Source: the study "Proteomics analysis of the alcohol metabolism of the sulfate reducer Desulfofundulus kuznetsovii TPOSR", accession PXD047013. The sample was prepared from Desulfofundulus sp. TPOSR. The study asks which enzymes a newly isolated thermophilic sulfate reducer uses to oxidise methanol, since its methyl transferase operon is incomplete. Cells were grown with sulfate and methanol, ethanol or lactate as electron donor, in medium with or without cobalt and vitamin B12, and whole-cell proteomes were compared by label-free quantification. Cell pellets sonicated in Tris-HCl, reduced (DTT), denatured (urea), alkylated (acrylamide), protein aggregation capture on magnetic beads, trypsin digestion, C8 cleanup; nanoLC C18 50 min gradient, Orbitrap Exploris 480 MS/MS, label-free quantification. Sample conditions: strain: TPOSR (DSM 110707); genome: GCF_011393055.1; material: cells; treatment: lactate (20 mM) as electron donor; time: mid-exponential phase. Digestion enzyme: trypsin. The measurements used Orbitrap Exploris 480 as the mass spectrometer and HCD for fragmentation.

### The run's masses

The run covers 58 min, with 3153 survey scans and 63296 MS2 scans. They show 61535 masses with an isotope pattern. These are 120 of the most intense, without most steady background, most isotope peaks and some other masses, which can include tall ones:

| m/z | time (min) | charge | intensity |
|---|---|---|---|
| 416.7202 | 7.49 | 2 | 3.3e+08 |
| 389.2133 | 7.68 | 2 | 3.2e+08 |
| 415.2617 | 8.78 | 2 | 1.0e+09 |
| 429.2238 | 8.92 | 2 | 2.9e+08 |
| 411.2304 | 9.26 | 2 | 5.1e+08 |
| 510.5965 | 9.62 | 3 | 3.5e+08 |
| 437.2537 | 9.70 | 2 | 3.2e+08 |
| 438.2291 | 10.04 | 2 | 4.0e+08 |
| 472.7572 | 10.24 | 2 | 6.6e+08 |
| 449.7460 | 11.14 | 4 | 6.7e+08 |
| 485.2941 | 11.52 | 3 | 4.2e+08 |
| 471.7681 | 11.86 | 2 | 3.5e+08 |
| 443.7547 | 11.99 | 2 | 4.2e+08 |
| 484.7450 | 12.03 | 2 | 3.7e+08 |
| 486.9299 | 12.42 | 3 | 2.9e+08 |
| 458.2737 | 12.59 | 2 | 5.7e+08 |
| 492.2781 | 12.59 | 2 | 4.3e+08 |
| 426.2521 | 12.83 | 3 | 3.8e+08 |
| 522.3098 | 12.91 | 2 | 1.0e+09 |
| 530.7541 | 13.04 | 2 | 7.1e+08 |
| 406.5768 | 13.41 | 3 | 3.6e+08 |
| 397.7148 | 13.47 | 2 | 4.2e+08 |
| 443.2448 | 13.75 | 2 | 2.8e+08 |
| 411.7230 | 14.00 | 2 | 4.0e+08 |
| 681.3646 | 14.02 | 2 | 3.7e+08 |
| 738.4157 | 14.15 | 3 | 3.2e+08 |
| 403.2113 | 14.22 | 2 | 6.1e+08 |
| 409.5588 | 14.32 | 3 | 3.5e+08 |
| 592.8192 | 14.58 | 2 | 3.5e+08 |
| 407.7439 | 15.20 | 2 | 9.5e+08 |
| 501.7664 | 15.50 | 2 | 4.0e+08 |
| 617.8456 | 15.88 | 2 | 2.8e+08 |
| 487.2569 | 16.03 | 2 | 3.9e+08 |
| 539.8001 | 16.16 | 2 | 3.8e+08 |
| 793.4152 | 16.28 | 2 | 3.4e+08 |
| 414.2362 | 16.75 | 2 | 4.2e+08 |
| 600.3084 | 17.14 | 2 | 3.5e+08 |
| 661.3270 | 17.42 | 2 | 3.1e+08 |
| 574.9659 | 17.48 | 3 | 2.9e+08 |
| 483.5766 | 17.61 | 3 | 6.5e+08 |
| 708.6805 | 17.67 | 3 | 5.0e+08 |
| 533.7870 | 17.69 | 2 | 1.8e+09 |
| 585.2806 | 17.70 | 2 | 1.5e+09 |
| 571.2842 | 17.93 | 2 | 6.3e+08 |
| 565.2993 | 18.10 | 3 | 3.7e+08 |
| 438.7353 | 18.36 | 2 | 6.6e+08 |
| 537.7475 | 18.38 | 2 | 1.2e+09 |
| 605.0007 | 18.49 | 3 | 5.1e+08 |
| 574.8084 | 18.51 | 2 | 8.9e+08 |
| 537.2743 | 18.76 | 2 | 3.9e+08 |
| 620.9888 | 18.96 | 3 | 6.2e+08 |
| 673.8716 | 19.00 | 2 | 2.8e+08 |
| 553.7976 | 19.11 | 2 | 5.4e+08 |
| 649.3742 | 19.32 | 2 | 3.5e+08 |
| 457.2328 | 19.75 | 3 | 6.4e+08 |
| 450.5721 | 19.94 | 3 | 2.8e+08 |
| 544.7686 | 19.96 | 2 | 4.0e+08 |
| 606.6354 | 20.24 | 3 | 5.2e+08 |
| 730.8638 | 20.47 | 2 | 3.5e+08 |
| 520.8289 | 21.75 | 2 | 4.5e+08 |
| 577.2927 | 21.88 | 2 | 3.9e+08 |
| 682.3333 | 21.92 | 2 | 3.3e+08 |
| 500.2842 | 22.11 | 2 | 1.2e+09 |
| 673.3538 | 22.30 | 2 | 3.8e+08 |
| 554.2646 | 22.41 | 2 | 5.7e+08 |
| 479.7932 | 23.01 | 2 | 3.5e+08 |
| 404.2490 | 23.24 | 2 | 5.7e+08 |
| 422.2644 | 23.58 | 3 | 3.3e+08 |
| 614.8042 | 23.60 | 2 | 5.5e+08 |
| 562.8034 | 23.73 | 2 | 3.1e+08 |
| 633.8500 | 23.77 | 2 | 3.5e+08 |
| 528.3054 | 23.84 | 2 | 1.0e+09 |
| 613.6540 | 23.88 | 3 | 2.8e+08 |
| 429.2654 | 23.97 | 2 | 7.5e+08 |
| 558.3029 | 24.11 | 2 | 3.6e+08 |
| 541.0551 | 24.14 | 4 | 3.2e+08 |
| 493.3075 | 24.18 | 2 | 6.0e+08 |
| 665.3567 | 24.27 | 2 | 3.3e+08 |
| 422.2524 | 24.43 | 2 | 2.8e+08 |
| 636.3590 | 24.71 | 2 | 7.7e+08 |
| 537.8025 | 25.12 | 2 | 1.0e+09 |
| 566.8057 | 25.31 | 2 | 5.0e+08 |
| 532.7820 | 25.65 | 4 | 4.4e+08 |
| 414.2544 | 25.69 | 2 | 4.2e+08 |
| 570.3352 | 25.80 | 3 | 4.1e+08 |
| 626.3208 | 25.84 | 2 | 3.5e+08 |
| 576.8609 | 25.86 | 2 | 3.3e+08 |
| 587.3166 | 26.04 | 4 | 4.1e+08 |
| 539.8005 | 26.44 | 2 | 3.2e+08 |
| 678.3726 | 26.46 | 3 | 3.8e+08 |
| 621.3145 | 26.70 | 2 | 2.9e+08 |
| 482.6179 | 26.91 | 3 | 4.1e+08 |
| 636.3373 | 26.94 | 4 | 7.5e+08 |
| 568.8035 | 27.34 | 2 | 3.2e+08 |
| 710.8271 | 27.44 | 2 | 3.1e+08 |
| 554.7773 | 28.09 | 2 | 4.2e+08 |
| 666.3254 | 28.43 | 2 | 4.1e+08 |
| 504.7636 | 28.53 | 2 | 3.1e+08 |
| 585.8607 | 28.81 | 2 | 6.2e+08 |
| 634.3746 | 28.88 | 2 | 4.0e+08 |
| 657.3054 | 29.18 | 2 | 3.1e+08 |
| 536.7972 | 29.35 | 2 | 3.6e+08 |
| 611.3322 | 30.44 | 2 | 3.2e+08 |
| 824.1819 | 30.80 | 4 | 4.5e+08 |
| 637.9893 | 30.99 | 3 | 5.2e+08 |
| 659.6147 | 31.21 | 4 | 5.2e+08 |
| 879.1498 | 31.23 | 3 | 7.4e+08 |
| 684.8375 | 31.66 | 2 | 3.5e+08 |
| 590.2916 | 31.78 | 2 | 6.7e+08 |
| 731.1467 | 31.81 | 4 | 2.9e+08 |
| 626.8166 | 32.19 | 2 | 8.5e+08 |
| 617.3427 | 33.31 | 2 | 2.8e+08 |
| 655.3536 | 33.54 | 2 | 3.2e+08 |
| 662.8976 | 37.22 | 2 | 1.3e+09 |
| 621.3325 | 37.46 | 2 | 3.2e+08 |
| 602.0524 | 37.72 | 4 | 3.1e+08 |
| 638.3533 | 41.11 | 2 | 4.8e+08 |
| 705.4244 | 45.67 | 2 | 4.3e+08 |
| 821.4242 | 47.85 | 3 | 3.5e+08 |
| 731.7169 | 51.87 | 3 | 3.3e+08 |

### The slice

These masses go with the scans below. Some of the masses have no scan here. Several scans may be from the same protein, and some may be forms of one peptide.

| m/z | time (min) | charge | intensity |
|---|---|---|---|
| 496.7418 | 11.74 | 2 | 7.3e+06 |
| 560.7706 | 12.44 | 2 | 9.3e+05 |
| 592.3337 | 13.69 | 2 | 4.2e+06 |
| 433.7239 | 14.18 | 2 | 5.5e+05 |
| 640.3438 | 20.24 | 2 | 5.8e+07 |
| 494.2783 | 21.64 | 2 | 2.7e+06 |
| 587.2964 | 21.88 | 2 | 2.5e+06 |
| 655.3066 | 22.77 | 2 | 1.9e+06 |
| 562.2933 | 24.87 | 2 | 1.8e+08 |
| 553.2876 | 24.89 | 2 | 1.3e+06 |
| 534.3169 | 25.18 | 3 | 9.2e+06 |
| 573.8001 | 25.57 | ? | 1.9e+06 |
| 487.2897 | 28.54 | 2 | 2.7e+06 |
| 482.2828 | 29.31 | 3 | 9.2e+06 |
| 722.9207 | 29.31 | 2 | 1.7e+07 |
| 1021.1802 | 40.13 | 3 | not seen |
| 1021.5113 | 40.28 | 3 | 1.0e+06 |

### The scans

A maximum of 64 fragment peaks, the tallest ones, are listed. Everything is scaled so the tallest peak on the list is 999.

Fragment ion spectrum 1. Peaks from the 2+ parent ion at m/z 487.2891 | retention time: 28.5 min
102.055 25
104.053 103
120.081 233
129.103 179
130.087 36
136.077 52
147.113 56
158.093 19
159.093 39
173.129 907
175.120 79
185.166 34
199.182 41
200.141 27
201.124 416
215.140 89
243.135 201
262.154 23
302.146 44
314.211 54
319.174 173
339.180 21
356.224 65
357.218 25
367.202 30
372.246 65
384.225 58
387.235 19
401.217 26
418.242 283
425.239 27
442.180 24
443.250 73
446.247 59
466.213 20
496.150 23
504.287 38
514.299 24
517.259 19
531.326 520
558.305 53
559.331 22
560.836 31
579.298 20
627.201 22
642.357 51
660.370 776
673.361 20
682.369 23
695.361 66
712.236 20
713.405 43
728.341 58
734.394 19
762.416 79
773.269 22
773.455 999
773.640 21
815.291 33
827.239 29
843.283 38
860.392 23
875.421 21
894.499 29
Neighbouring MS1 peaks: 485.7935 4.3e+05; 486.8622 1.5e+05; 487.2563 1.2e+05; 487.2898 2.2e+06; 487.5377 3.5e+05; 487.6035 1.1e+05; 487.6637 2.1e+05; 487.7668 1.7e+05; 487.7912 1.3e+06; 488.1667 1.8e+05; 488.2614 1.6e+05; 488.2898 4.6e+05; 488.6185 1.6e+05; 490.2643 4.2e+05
Peptide call: SIIELVGSR
Est. probability: 0.99
Fragment ions: 102.055 is immonium E; 158.093 is y1-NH3+; 173.129 is a2+; 175.120 is y1+; 201.124 is b2+; 215.140 is int(IE-CO); 243.135 is int(IE); 262.154 is y2+; 302.146 is y3-NH3+; 314.211 is b3+; 319.174 is y3+; 357.218 is int(LVGS); 387.235 is y7++; 401.217 is y4-NH3+; 418.242 is y4+; 425.239 is b4-H2O+; 443.250 is b4+; 514.299 is y5-NH3+; 531.326 is y5+; 642.357 is y6-H2O+; 660.370 is y6+; 773.455 is y7+

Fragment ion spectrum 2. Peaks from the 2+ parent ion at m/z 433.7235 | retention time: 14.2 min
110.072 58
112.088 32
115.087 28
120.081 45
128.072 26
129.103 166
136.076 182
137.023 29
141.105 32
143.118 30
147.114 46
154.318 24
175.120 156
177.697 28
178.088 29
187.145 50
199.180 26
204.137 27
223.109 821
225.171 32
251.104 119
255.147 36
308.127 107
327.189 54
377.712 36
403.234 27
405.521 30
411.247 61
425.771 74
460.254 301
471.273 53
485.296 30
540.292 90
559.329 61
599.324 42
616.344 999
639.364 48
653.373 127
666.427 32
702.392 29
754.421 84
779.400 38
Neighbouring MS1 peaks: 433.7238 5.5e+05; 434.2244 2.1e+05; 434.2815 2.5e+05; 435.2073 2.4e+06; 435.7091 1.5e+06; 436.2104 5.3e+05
Peptide call: SYGVGVER
Est. probability: 0.99
Fragment ions: 112.088 is immonium R-NH3; 136.076 is immonium Y; 175.120 is y1+; 223.109 is a2+; 251.104 is b2+; 308.127 is b3+; 403.234 is y3+; 460.254 is y4+; 559.329 is y5+; 599.324 is y6-NH3+; 616.344 is y6+; 779.400 is y7+

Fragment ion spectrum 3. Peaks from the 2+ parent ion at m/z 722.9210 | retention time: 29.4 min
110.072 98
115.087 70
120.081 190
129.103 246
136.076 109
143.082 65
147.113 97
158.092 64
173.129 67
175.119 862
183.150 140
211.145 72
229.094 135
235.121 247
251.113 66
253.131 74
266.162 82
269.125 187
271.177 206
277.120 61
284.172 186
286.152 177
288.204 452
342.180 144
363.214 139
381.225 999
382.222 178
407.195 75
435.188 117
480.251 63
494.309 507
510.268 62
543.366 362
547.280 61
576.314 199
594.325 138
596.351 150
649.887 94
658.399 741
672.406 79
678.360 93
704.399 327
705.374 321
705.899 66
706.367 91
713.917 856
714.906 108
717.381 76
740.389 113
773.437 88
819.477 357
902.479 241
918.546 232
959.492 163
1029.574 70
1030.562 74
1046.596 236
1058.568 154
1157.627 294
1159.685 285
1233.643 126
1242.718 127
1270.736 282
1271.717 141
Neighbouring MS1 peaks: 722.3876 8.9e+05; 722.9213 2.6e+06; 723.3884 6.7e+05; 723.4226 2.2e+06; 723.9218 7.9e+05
Peptide call: ERIQVFEGVVIR
Est. probability: 0.99
Fragment ions: 120.081 is immonium F; 158.092 is y1-NH3+; 175.119 is y1+; 269.125 is b2-NH3+; 271.177 is y2-NH3+; 277.120 is int(FE); 286.152 is b2+; 288.204 is y2+; 381.225 is b3-H2O+; 480.251 is b8++; 510.268 is b4-NH3+; 543.366 is y5+; 649.887 is y11-NH3++; 658.399 is y11++; 672.406 is y6+; 713.917 is p-H2O++; 773.437 is b6+; 819.477 is y7+; 902.479 is b7+; 918.546 is y8+; 959.492 is b8+; 1029.574 is y9-NH3+; 1046.596 is y9+; 1058.568 is b9+; 1157.627 is b10+; 1159.685 is y10+; 1242.718 is a11+; 1270.736 is b11+

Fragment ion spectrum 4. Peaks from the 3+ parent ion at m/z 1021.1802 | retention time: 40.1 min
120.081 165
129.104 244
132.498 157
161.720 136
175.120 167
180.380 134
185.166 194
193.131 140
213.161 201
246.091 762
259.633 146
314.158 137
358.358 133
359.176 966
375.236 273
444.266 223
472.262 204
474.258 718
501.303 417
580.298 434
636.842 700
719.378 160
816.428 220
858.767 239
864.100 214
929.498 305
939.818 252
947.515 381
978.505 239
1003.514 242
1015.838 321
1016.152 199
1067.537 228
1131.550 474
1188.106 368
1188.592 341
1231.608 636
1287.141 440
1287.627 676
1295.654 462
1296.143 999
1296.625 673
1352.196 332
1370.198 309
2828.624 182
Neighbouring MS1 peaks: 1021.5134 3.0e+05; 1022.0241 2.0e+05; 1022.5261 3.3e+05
Peptide call: MNLIQSLEQEQMKTDIPDFRPGDTVR
Est. probability: 0.90
Fragment ions: 120.081 is immonium F; 175.120 is y1+; 246.091 is b2+; 314.158 is y6-NH3++; 359.176 is b3+; 375.236 is y3+; 444.266 is a4+; 472.262 is b4+; 474.258 is y8++; 580.298 is y10++; 636.842 is y11++; 929.498 is y8-H2O+; 947.515 is y8+; 1131.550 is b19++; 1188.106 is y20++; 1231.608 is y21++; 1287.141 is y22-NH3++; 1295.654 is y22++; 1296.625 is b11-H2O+; 1352.196 is y23++

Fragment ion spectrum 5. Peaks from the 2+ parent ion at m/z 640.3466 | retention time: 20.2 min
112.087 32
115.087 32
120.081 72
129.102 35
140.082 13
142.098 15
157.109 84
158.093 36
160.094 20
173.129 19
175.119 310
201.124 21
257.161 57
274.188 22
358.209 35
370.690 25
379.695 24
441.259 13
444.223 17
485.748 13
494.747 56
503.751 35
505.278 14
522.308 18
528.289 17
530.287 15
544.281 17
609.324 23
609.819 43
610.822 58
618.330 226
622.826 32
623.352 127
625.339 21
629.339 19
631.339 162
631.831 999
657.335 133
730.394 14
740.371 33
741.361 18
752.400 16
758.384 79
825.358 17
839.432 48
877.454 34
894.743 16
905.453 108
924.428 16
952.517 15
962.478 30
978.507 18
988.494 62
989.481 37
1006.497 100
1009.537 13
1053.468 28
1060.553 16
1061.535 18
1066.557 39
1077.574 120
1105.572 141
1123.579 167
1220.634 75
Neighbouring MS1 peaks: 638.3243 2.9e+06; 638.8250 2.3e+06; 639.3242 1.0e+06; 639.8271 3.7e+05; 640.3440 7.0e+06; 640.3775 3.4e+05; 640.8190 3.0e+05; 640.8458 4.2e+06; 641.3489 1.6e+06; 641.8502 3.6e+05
Peptide call: RGGGLSETFTVR
Est. probability: 0.99
Fragment ions: 112.087 is immonium R-NH3; 120.081 is immonium F; 157.109 is y1-H2O+; 158.093 is y1-NH3+; 173.129 is int(LS-CO); 175.119 is y1+; 201.124 is int(LS); 257.161 is y2-NH3+; 274.188 is y2+; 358.209 is y3-NH3+; 370.690 is b8-H2O++; 379.695 is b8++; 441.259 is b5+; 444.223 is b9-H2O++; 494.747 is b10-H2O++; 503.751 is b10++; 505.278 is y9++; 522.308 is y4+; 528.289 is b6+; 544.281 is b11-H2O++; 623.352 is y5+; 629.339 is a7+; 631.339 is p-H2O++; 631.831 is p-NH3++; 657.335 is b7+; 740.371 is b8-H2O+; 741.361 is b8-NH3+; 752.400 is y6+; 758.384 is b8+; 839.432 is y7+; 877.454 is a9+; 905.453 is b9+; 952.517 is y8+; 978.507 is a10+; 988.494 is b10-H2O+; 989.481 is b10-NH3+; 1006.497 is b10+; 1009.537 is y9+; 1066.557 is y10+; 1077.574 is a11+; 1105.572 is b11+; 1123.579 is y11+

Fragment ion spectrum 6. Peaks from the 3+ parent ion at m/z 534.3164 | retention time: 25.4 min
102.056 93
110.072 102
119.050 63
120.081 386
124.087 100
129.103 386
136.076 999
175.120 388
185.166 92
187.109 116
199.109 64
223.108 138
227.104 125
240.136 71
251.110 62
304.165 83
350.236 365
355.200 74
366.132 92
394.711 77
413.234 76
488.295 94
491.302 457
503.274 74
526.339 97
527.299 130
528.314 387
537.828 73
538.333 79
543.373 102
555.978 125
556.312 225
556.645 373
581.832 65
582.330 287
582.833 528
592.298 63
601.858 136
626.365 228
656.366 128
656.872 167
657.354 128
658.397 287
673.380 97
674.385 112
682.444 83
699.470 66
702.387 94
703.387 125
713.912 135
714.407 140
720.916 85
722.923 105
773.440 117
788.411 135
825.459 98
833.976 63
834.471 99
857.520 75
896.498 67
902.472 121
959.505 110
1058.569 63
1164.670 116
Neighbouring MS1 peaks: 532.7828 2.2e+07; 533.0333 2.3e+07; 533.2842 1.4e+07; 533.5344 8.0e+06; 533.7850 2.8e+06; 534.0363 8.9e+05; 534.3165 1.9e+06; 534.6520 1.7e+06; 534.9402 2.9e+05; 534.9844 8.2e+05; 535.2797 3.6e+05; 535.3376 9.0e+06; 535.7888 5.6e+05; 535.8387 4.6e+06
Against scan 3, the neutral mass is about 156.10 Da heavier. The peaks in common include scan 3's b6+, b7+, b8+, b9+ and y1+. Moved by the same mass: that scan's y5+ to 699.470 (y6+ here).
Peptide call: ERIQVFEGVVIRR
Est. probability: 0.99
Fragment ions: 102.056 is a1+; 120.081 is immonium F; 175.120 is y1+; 350.236 is y6++; 488.295 is y8++; 491.302 is y12+++; 526.339 is y4-NH3+; 527.299 is b4+; 528.314 is p-H2O+++; 537.828 is y9++; 538.333 is y9++ iso1; 543.373 is y4+; 601.858 is y10++; 626.365 is b5+; 658.397 is y11++; 682.444 is y6-NH3+; 699.470 is y6+; 713.912 is b12++; 714.407 is b12++ iso1; 773.440 is b6+; 902.472 is b7+; 959.505 is b8+; 1058.569 is b9+

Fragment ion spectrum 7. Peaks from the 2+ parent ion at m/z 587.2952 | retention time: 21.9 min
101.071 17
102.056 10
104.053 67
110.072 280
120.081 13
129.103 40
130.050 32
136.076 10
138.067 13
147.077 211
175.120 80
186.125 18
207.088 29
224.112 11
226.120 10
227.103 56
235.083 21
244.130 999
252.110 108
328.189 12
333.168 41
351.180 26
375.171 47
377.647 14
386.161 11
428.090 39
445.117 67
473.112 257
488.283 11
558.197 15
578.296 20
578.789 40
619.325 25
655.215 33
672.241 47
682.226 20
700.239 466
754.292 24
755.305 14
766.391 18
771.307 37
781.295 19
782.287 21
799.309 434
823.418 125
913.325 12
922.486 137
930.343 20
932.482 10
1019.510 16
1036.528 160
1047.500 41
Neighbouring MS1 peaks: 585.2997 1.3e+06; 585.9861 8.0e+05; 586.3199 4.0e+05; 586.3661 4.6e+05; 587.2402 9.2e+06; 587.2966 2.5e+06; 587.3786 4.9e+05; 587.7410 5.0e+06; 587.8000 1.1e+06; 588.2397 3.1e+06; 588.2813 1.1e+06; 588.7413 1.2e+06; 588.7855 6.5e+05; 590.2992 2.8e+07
Peptide call: HNVGFMVVDR
Est. probability: 0.90
Fragment ions: 104.053 is immonium M; 110.072 is immonium H; 120.081 is immonium F; 175.120 is y1+; 224.112 is a2+; 235.083 is b2-NH3+; 252.110 is b2+; 333.168 is b3-H2O+; 351.180 is b3+; 488.283 is y4+; 578.296 is p-H2O++; 578.789 is p-NH3++; 619.325 is y5+; 766.391 is y6+; 823.418 is y7+; 922.486 is y8+; 1019.510 is y9-NH3+; 1036.528 is y9+

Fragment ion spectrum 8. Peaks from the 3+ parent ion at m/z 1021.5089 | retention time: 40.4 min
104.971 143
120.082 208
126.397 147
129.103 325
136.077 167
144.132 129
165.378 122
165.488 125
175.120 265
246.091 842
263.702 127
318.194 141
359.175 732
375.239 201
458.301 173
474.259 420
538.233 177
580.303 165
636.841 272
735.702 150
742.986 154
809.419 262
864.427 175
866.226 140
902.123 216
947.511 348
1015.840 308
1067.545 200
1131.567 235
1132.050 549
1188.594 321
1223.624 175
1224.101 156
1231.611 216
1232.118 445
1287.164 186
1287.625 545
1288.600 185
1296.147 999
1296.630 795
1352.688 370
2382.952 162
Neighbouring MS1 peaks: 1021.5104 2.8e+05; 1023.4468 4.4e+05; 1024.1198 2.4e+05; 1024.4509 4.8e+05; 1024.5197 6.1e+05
Peptide call: MNLIQSLEQEQ[+0.9840]MKTDIPDFRPGDTVR
Est. probability: 0.35
Next best: MNLIQSLEQ[+0.9840]EQMKTDIPDFRPGDTVR, 0.30
Too few site-determining ions to place the modification firmly.
Fragment ions (top candidate): 120.082 is immonium F; 175.120 is y1+; 246.091 is b2+; 359.175 is b3+; 375.239 is y3+; 474.259 is y8++; 580.303 is y10++; 636.841 is y11++; 902.123 is y23+++; 947.511 is y8+; 1015.840 is p-NH3+++; 1067.545 is y18++; 1132.050 is b19++; 1188.594 is y20++; 1232.118 is y21++; 1287.625 is y22-NH3++; 1296.147 is y22++; 1352.688 is y23++

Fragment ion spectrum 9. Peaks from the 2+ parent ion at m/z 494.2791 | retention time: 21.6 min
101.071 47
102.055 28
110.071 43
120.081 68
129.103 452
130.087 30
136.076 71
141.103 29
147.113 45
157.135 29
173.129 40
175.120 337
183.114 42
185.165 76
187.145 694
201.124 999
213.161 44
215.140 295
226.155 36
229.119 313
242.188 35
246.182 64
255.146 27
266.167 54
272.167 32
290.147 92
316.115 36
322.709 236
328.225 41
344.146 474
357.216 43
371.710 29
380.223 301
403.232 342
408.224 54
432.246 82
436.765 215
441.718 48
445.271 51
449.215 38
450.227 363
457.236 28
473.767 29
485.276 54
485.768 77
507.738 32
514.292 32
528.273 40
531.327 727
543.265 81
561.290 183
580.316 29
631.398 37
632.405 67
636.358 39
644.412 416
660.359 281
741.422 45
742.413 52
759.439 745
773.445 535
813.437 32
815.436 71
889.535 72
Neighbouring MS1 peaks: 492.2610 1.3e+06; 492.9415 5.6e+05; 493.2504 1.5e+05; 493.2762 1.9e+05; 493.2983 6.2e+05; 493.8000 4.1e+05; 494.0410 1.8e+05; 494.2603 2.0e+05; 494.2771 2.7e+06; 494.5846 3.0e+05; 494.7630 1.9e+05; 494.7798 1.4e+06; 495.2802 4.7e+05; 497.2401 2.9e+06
Peptide call: DLDIKIDR
Est. probability: 0.98
Fragment ions: 175.120 is y1+; 201.124 is a2+; 229.119 is b2+; 242.188 is int(IK); 266.167 is y4++; 290.147 is y2+; 322.709 is y5++; 344.146 is b3+; 357.216 is int(DIK); 371.710 is y6-NH3++; 380.223 is y6++; 403.232 is y3+; 436.765 is y7++; 457.236 is b4+; 485.276 is p-H2O++; 485.768 is p-NH3++; 531.327 is y4+; 644.412 is y5+; 741.422 is y6-H2O+; 742.413 is y6-NH3+; 759.439 is y6+; 813.437 is b7+

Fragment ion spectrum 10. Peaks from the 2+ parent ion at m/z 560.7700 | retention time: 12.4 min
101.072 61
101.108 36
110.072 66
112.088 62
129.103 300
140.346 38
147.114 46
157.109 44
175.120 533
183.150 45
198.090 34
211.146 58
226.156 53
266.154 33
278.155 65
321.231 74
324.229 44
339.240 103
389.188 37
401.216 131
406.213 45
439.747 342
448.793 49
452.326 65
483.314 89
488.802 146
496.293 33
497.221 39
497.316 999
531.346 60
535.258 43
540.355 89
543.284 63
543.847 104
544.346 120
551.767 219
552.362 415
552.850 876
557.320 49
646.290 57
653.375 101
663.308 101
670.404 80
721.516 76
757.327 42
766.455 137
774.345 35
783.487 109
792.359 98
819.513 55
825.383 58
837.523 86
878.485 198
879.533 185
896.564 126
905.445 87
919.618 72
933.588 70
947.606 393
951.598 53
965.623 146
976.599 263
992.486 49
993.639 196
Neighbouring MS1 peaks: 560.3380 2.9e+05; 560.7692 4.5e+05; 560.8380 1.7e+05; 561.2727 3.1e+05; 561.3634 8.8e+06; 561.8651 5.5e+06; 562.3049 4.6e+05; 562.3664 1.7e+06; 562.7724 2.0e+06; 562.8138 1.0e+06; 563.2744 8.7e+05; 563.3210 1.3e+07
Peptide call: QSLEQEQMK
Est. probability: 0.90
Fragment ions: 101.072 is a1+; 101.108 is immonium K; 129.103 is y1-H2O+; 147.114 is y1+; 198.090 is b2-H2O+; 278.155 is y2+; 389.188 is y3-NH3+; 406.213 is y3+; 535.258 is y4+; 551.767 is p-H2O++; 646.290 is y5-NH3+; 663.308 is y5+; 774.345 is y6-H2O+; 792.359 is y6+; 825.383 is b7-H2O+; 905.445 is y7+; 992.486 is y8+

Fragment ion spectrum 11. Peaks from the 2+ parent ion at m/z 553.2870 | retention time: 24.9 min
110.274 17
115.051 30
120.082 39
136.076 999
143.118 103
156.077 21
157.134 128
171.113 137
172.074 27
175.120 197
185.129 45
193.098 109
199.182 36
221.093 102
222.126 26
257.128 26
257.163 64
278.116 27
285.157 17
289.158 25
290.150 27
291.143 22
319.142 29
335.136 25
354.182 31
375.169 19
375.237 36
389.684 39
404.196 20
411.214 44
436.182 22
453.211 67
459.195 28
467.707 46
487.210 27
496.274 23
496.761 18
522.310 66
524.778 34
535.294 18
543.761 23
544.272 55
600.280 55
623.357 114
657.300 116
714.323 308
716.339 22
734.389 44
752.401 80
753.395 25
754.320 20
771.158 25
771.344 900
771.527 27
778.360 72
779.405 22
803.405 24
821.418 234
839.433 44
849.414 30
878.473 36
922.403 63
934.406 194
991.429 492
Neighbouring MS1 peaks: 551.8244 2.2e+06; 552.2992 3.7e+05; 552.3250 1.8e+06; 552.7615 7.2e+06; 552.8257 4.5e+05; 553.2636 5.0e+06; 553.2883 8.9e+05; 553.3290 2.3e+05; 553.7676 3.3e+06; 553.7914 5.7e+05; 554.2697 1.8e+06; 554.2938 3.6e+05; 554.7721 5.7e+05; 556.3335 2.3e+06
Compared with scan 5, this peptide measures about 174.12 Da lighter. Recurring here: scan 5's y1+, y4+, y5+ and y6+.
Peptide call: GGGLS[-18.0106]ETFTVR
Est. probability: 0.85
Fragment ions: 115.051 is b2+; 120.082 is immonium F; 172.074 is b3+; 175.120 is y1+; 257.163 is y2-NH3+; 285.157 is b4+; 354.182 is b5+; 375.237 is y3+; 411.214 is y7++; 496.274 is y9++; 522.310 is y4+; 524.778 is y10++; 623.357 is y5+; 734.389 is y6-H2O+; 752.401 is y6+; 803.405 is y7-H2O+; 821.418 is y7+

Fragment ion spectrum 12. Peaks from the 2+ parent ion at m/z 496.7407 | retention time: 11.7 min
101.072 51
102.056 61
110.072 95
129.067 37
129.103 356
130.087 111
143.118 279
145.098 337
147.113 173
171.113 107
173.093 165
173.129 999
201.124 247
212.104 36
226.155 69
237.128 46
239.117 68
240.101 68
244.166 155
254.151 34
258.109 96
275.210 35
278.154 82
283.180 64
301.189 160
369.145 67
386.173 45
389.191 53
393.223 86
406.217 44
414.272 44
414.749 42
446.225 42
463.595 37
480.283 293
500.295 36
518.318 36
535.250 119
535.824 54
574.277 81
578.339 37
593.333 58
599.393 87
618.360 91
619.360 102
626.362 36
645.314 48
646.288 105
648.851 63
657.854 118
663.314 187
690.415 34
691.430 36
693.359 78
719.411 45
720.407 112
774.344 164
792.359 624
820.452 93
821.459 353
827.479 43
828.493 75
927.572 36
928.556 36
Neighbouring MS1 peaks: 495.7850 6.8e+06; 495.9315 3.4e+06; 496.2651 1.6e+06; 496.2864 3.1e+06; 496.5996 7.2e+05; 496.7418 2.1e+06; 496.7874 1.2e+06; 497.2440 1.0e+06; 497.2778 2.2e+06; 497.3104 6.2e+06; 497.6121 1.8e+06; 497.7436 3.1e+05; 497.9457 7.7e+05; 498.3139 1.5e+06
Relative to scan 10, this peptide measures about 128.06 Da lighter. Shared peaks include that scan's y1+, y2+, y3+, y5+ and y6+.
Peptide call: SLEQEQMK
Est. probability: 0.99
Fragment ions: 101.072 is immonium Q; 102.056 is immonium E; 129.103 is y1-H2O+; 130.087 is y1-NH3+; 147.113 is y1+; 173.129 is a2+; 201.124 is b2+; 278.154 is y2+; 389.191 is y3-NH3+; 406.217 is y3+; 646.288 is y5-NH3+; 663.314 is y5+; 774.344 is y6-H2O+; 792.359 is y6+

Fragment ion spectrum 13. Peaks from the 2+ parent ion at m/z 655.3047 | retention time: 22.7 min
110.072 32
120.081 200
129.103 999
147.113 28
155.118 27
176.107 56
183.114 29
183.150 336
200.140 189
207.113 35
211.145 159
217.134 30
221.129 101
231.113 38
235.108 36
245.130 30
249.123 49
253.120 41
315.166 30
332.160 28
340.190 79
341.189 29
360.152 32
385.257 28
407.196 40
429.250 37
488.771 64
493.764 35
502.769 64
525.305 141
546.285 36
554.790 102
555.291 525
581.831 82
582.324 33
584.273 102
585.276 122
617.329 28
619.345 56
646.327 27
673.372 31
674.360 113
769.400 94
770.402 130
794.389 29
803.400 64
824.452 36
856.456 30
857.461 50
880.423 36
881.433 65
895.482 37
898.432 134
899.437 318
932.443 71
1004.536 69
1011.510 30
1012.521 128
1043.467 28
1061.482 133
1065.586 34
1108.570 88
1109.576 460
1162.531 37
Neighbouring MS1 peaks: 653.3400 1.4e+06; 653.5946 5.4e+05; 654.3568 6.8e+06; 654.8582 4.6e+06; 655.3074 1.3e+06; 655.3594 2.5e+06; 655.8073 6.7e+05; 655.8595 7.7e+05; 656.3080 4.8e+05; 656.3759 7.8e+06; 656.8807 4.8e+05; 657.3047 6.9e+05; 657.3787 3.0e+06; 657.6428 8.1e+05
Peptide call: FTEEEGPLMEK
Est. probability: 0.99
Fragment ions: 120.081 is immonium F; 129.103 is y1-H2O+; 147.113 is y1+; 221.129 is a2+; 231.113 is b2-H2O+; 249.123 is b2+; 360.152 is b3-H2O+; 407.196 is y3+; 617.329 is y5+; 674.360 is y6+; 803.400 is y7+; 932.443 is y8+; 1043.467 is y9-H2O+; 1061.482 is y9+; 1162.531 is y10+

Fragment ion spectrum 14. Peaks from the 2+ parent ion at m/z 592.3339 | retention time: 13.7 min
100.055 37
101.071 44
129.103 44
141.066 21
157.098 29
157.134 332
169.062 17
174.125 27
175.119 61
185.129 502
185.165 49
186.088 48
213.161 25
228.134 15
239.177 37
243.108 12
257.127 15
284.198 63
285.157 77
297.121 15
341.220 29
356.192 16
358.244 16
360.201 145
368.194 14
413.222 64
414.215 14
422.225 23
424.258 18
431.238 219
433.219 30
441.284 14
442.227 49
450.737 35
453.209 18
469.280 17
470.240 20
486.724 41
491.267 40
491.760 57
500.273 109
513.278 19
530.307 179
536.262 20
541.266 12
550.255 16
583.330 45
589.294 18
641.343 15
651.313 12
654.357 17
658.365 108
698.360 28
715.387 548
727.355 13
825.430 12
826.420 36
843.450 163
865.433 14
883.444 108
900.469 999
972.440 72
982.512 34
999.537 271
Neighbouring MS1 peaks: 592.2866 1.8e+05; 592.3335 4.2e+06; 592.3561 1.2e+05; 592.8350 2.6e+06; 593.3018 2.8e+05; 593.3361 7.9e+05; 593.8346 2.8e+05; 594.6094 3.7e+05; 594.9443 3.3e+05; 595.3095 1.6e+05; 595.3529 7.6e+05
Peptide call: ALVGQGQVAGQR
Est. probability: 0.99
Fragment ions: 101.071 is immonium Q; 129.103 is int(VG-CO); 157.098 is int(VG); 157.134 is a2+; 175.119 is y1+; 185.129 is b2+; 185.165 is int(LV-CO); 186.088 is int(GQ); 213.161 is int(LV); 228.134 is int(QV); 243.108 is int(GQG); 257.127 is int(AGQ); 284.198 is b3+; 285.157 is int(VGQ); 341.220 is b4+; 356.192 is int(GQVA); 360.201 is y3+; 414.215 is y4-NH3+; 422.225 is y8++; 431.238 is y4+; 441.284 is a5+; 442.227 is y9-NH3++; 450.737 is y9++; 469.280 is b5+; 491.760 is y10-NH3++; 500.273 is y10++; 513.278 is y5-NH3+; 530.307 is y5+; 583.330 is p-H2O++; 641.343 is y6-NH3+; 654.357 is b7+; 658.365 is y6+; 698.360 is y7-NH3+; 715.387 is y7+; 826.420 is y8-NH3+; 843.450 is y8+; 883.444 is y9-NH3+; 900.469 is y9+; 982.512 is y10-NH3+; 999.537 is y10+

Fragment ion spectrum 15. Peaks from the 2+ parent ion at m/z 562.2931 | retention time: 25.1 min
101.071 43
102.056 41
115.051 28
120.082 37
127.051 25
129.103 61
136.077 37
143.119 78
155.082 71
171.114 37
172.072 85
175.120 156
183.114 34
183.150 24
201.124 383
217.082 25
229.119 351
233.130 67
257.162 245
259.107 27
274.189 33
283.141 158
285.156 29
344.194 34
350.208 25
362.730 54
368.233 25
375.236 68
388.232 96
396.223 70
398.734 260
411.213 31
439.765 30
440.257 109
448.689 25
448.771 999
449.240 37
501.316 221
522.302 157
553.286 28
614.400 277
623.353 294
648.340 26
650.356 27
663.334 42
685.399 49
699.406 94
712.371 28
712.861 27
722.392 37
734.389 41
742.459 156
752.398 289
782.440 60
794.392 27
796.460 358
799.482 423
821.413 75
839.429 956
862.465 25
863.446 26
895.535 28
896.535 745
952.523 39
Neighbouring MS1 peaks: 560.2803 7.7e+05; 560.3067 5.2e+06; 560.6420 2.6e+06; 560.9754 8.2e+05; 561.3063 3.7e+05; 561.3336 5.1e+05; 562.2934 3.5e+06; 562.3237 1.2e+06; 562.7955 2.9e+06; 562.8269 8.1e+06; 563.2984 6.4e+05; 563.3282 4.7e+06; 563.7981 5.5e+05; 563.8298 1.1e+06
Against scan 11, this peptide measures about 18.01 Da heavier. Shared peaks include scan 11's b2+, b3+, b4+, y1+, y3+, y4+, y5+ and y6+. Moved by the same mass: scan 11's y7+ to 839.429.
Peptide call: GGGLSETFTVR
Est. probability: 0.99
Fragment ions: 102.056 is immonium E; 115.051 is b2+; 120.082 is immonium F; 172.072 is b3+; 175.120 is y1+; 257.162 is y2-NH3+; 274.189 is y2+; 285.156 is b4+; 375.236 is y3+; 411.213 is y7-H2O++; 449.240 is int(TFTV); 522.302 is y4+; 553.286 is p-H2O++; 623.353 is y5+; 734.389 is y6-H2O+; 752.398 is y6+; 821.413 is y7-H2O+; 839.429 is y7+

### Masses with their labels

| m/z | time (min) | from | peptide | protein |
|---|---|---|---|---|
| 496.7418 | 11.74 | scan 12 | SLEQEQMK | rplS |
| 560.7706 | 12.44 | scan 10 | QSLEQEQMK | rplS |
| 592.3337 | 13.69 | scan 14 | ALVGQGQVAGQR | pth |
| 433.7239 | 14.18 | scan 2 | SYGVGVER | rplS |
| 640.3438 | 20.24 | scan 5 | RGGGLSETFTVR | rplS |
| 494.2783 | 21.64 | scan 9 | DLDIKIDR | pth |
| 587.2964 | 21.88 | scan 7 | HNVGFMVVDR | pth |
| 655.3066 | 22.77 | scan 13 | FTEEEGPLMEK | pth |
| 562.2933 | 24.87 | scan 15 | GGGLSETFTVR | rplS |
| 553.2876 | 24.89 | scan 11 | GGGLS[-18.0106]ETFTVR | rplS |
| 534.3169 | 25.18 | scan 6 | ERIQVFEGVVIRR | rplS |
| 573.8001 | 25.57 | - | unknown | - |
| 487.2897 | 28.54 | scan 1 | SIIELVGSR | pth |
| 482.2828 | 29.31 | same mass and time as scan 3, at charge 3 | ERIQVFEGVVIR | rplS |
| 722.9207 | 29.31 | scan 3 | ERIQVFEGVVIR | rplS |
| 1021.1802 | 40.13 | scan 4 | MNLIQSLEQEQMKTDIPDFRPGDTVR | rplS |
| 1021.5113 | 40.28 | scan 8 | MNLIQSLEQEQ[+0.9840]MKTDIPDFRPGDTVR (only a guess) | rplS, if the peptide is right |

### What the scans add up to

- Scans 1, 7, 9, 13 and 14: 5 peptides of Peptidyl-tRNA hydrolase (pth, A0A1M6CUZ0, Desulfofundulus thermosubterraneus). These scans cover residues 31-40, 44-51, 56-67, 128-136 and 163-173 of its 202 residues.
- Scans 2, 3, 4, 5, 6, 10, 11, 12 and 15: 8 peptides of Large ribosomal subunit protein bL19 (rplS, A0A1M6KV44, Desulfofundulus thermosubterraneus). These scans cover residues 1-26, 37-61 and 64-71 of its 113 residues. Scan 8 may belong here too.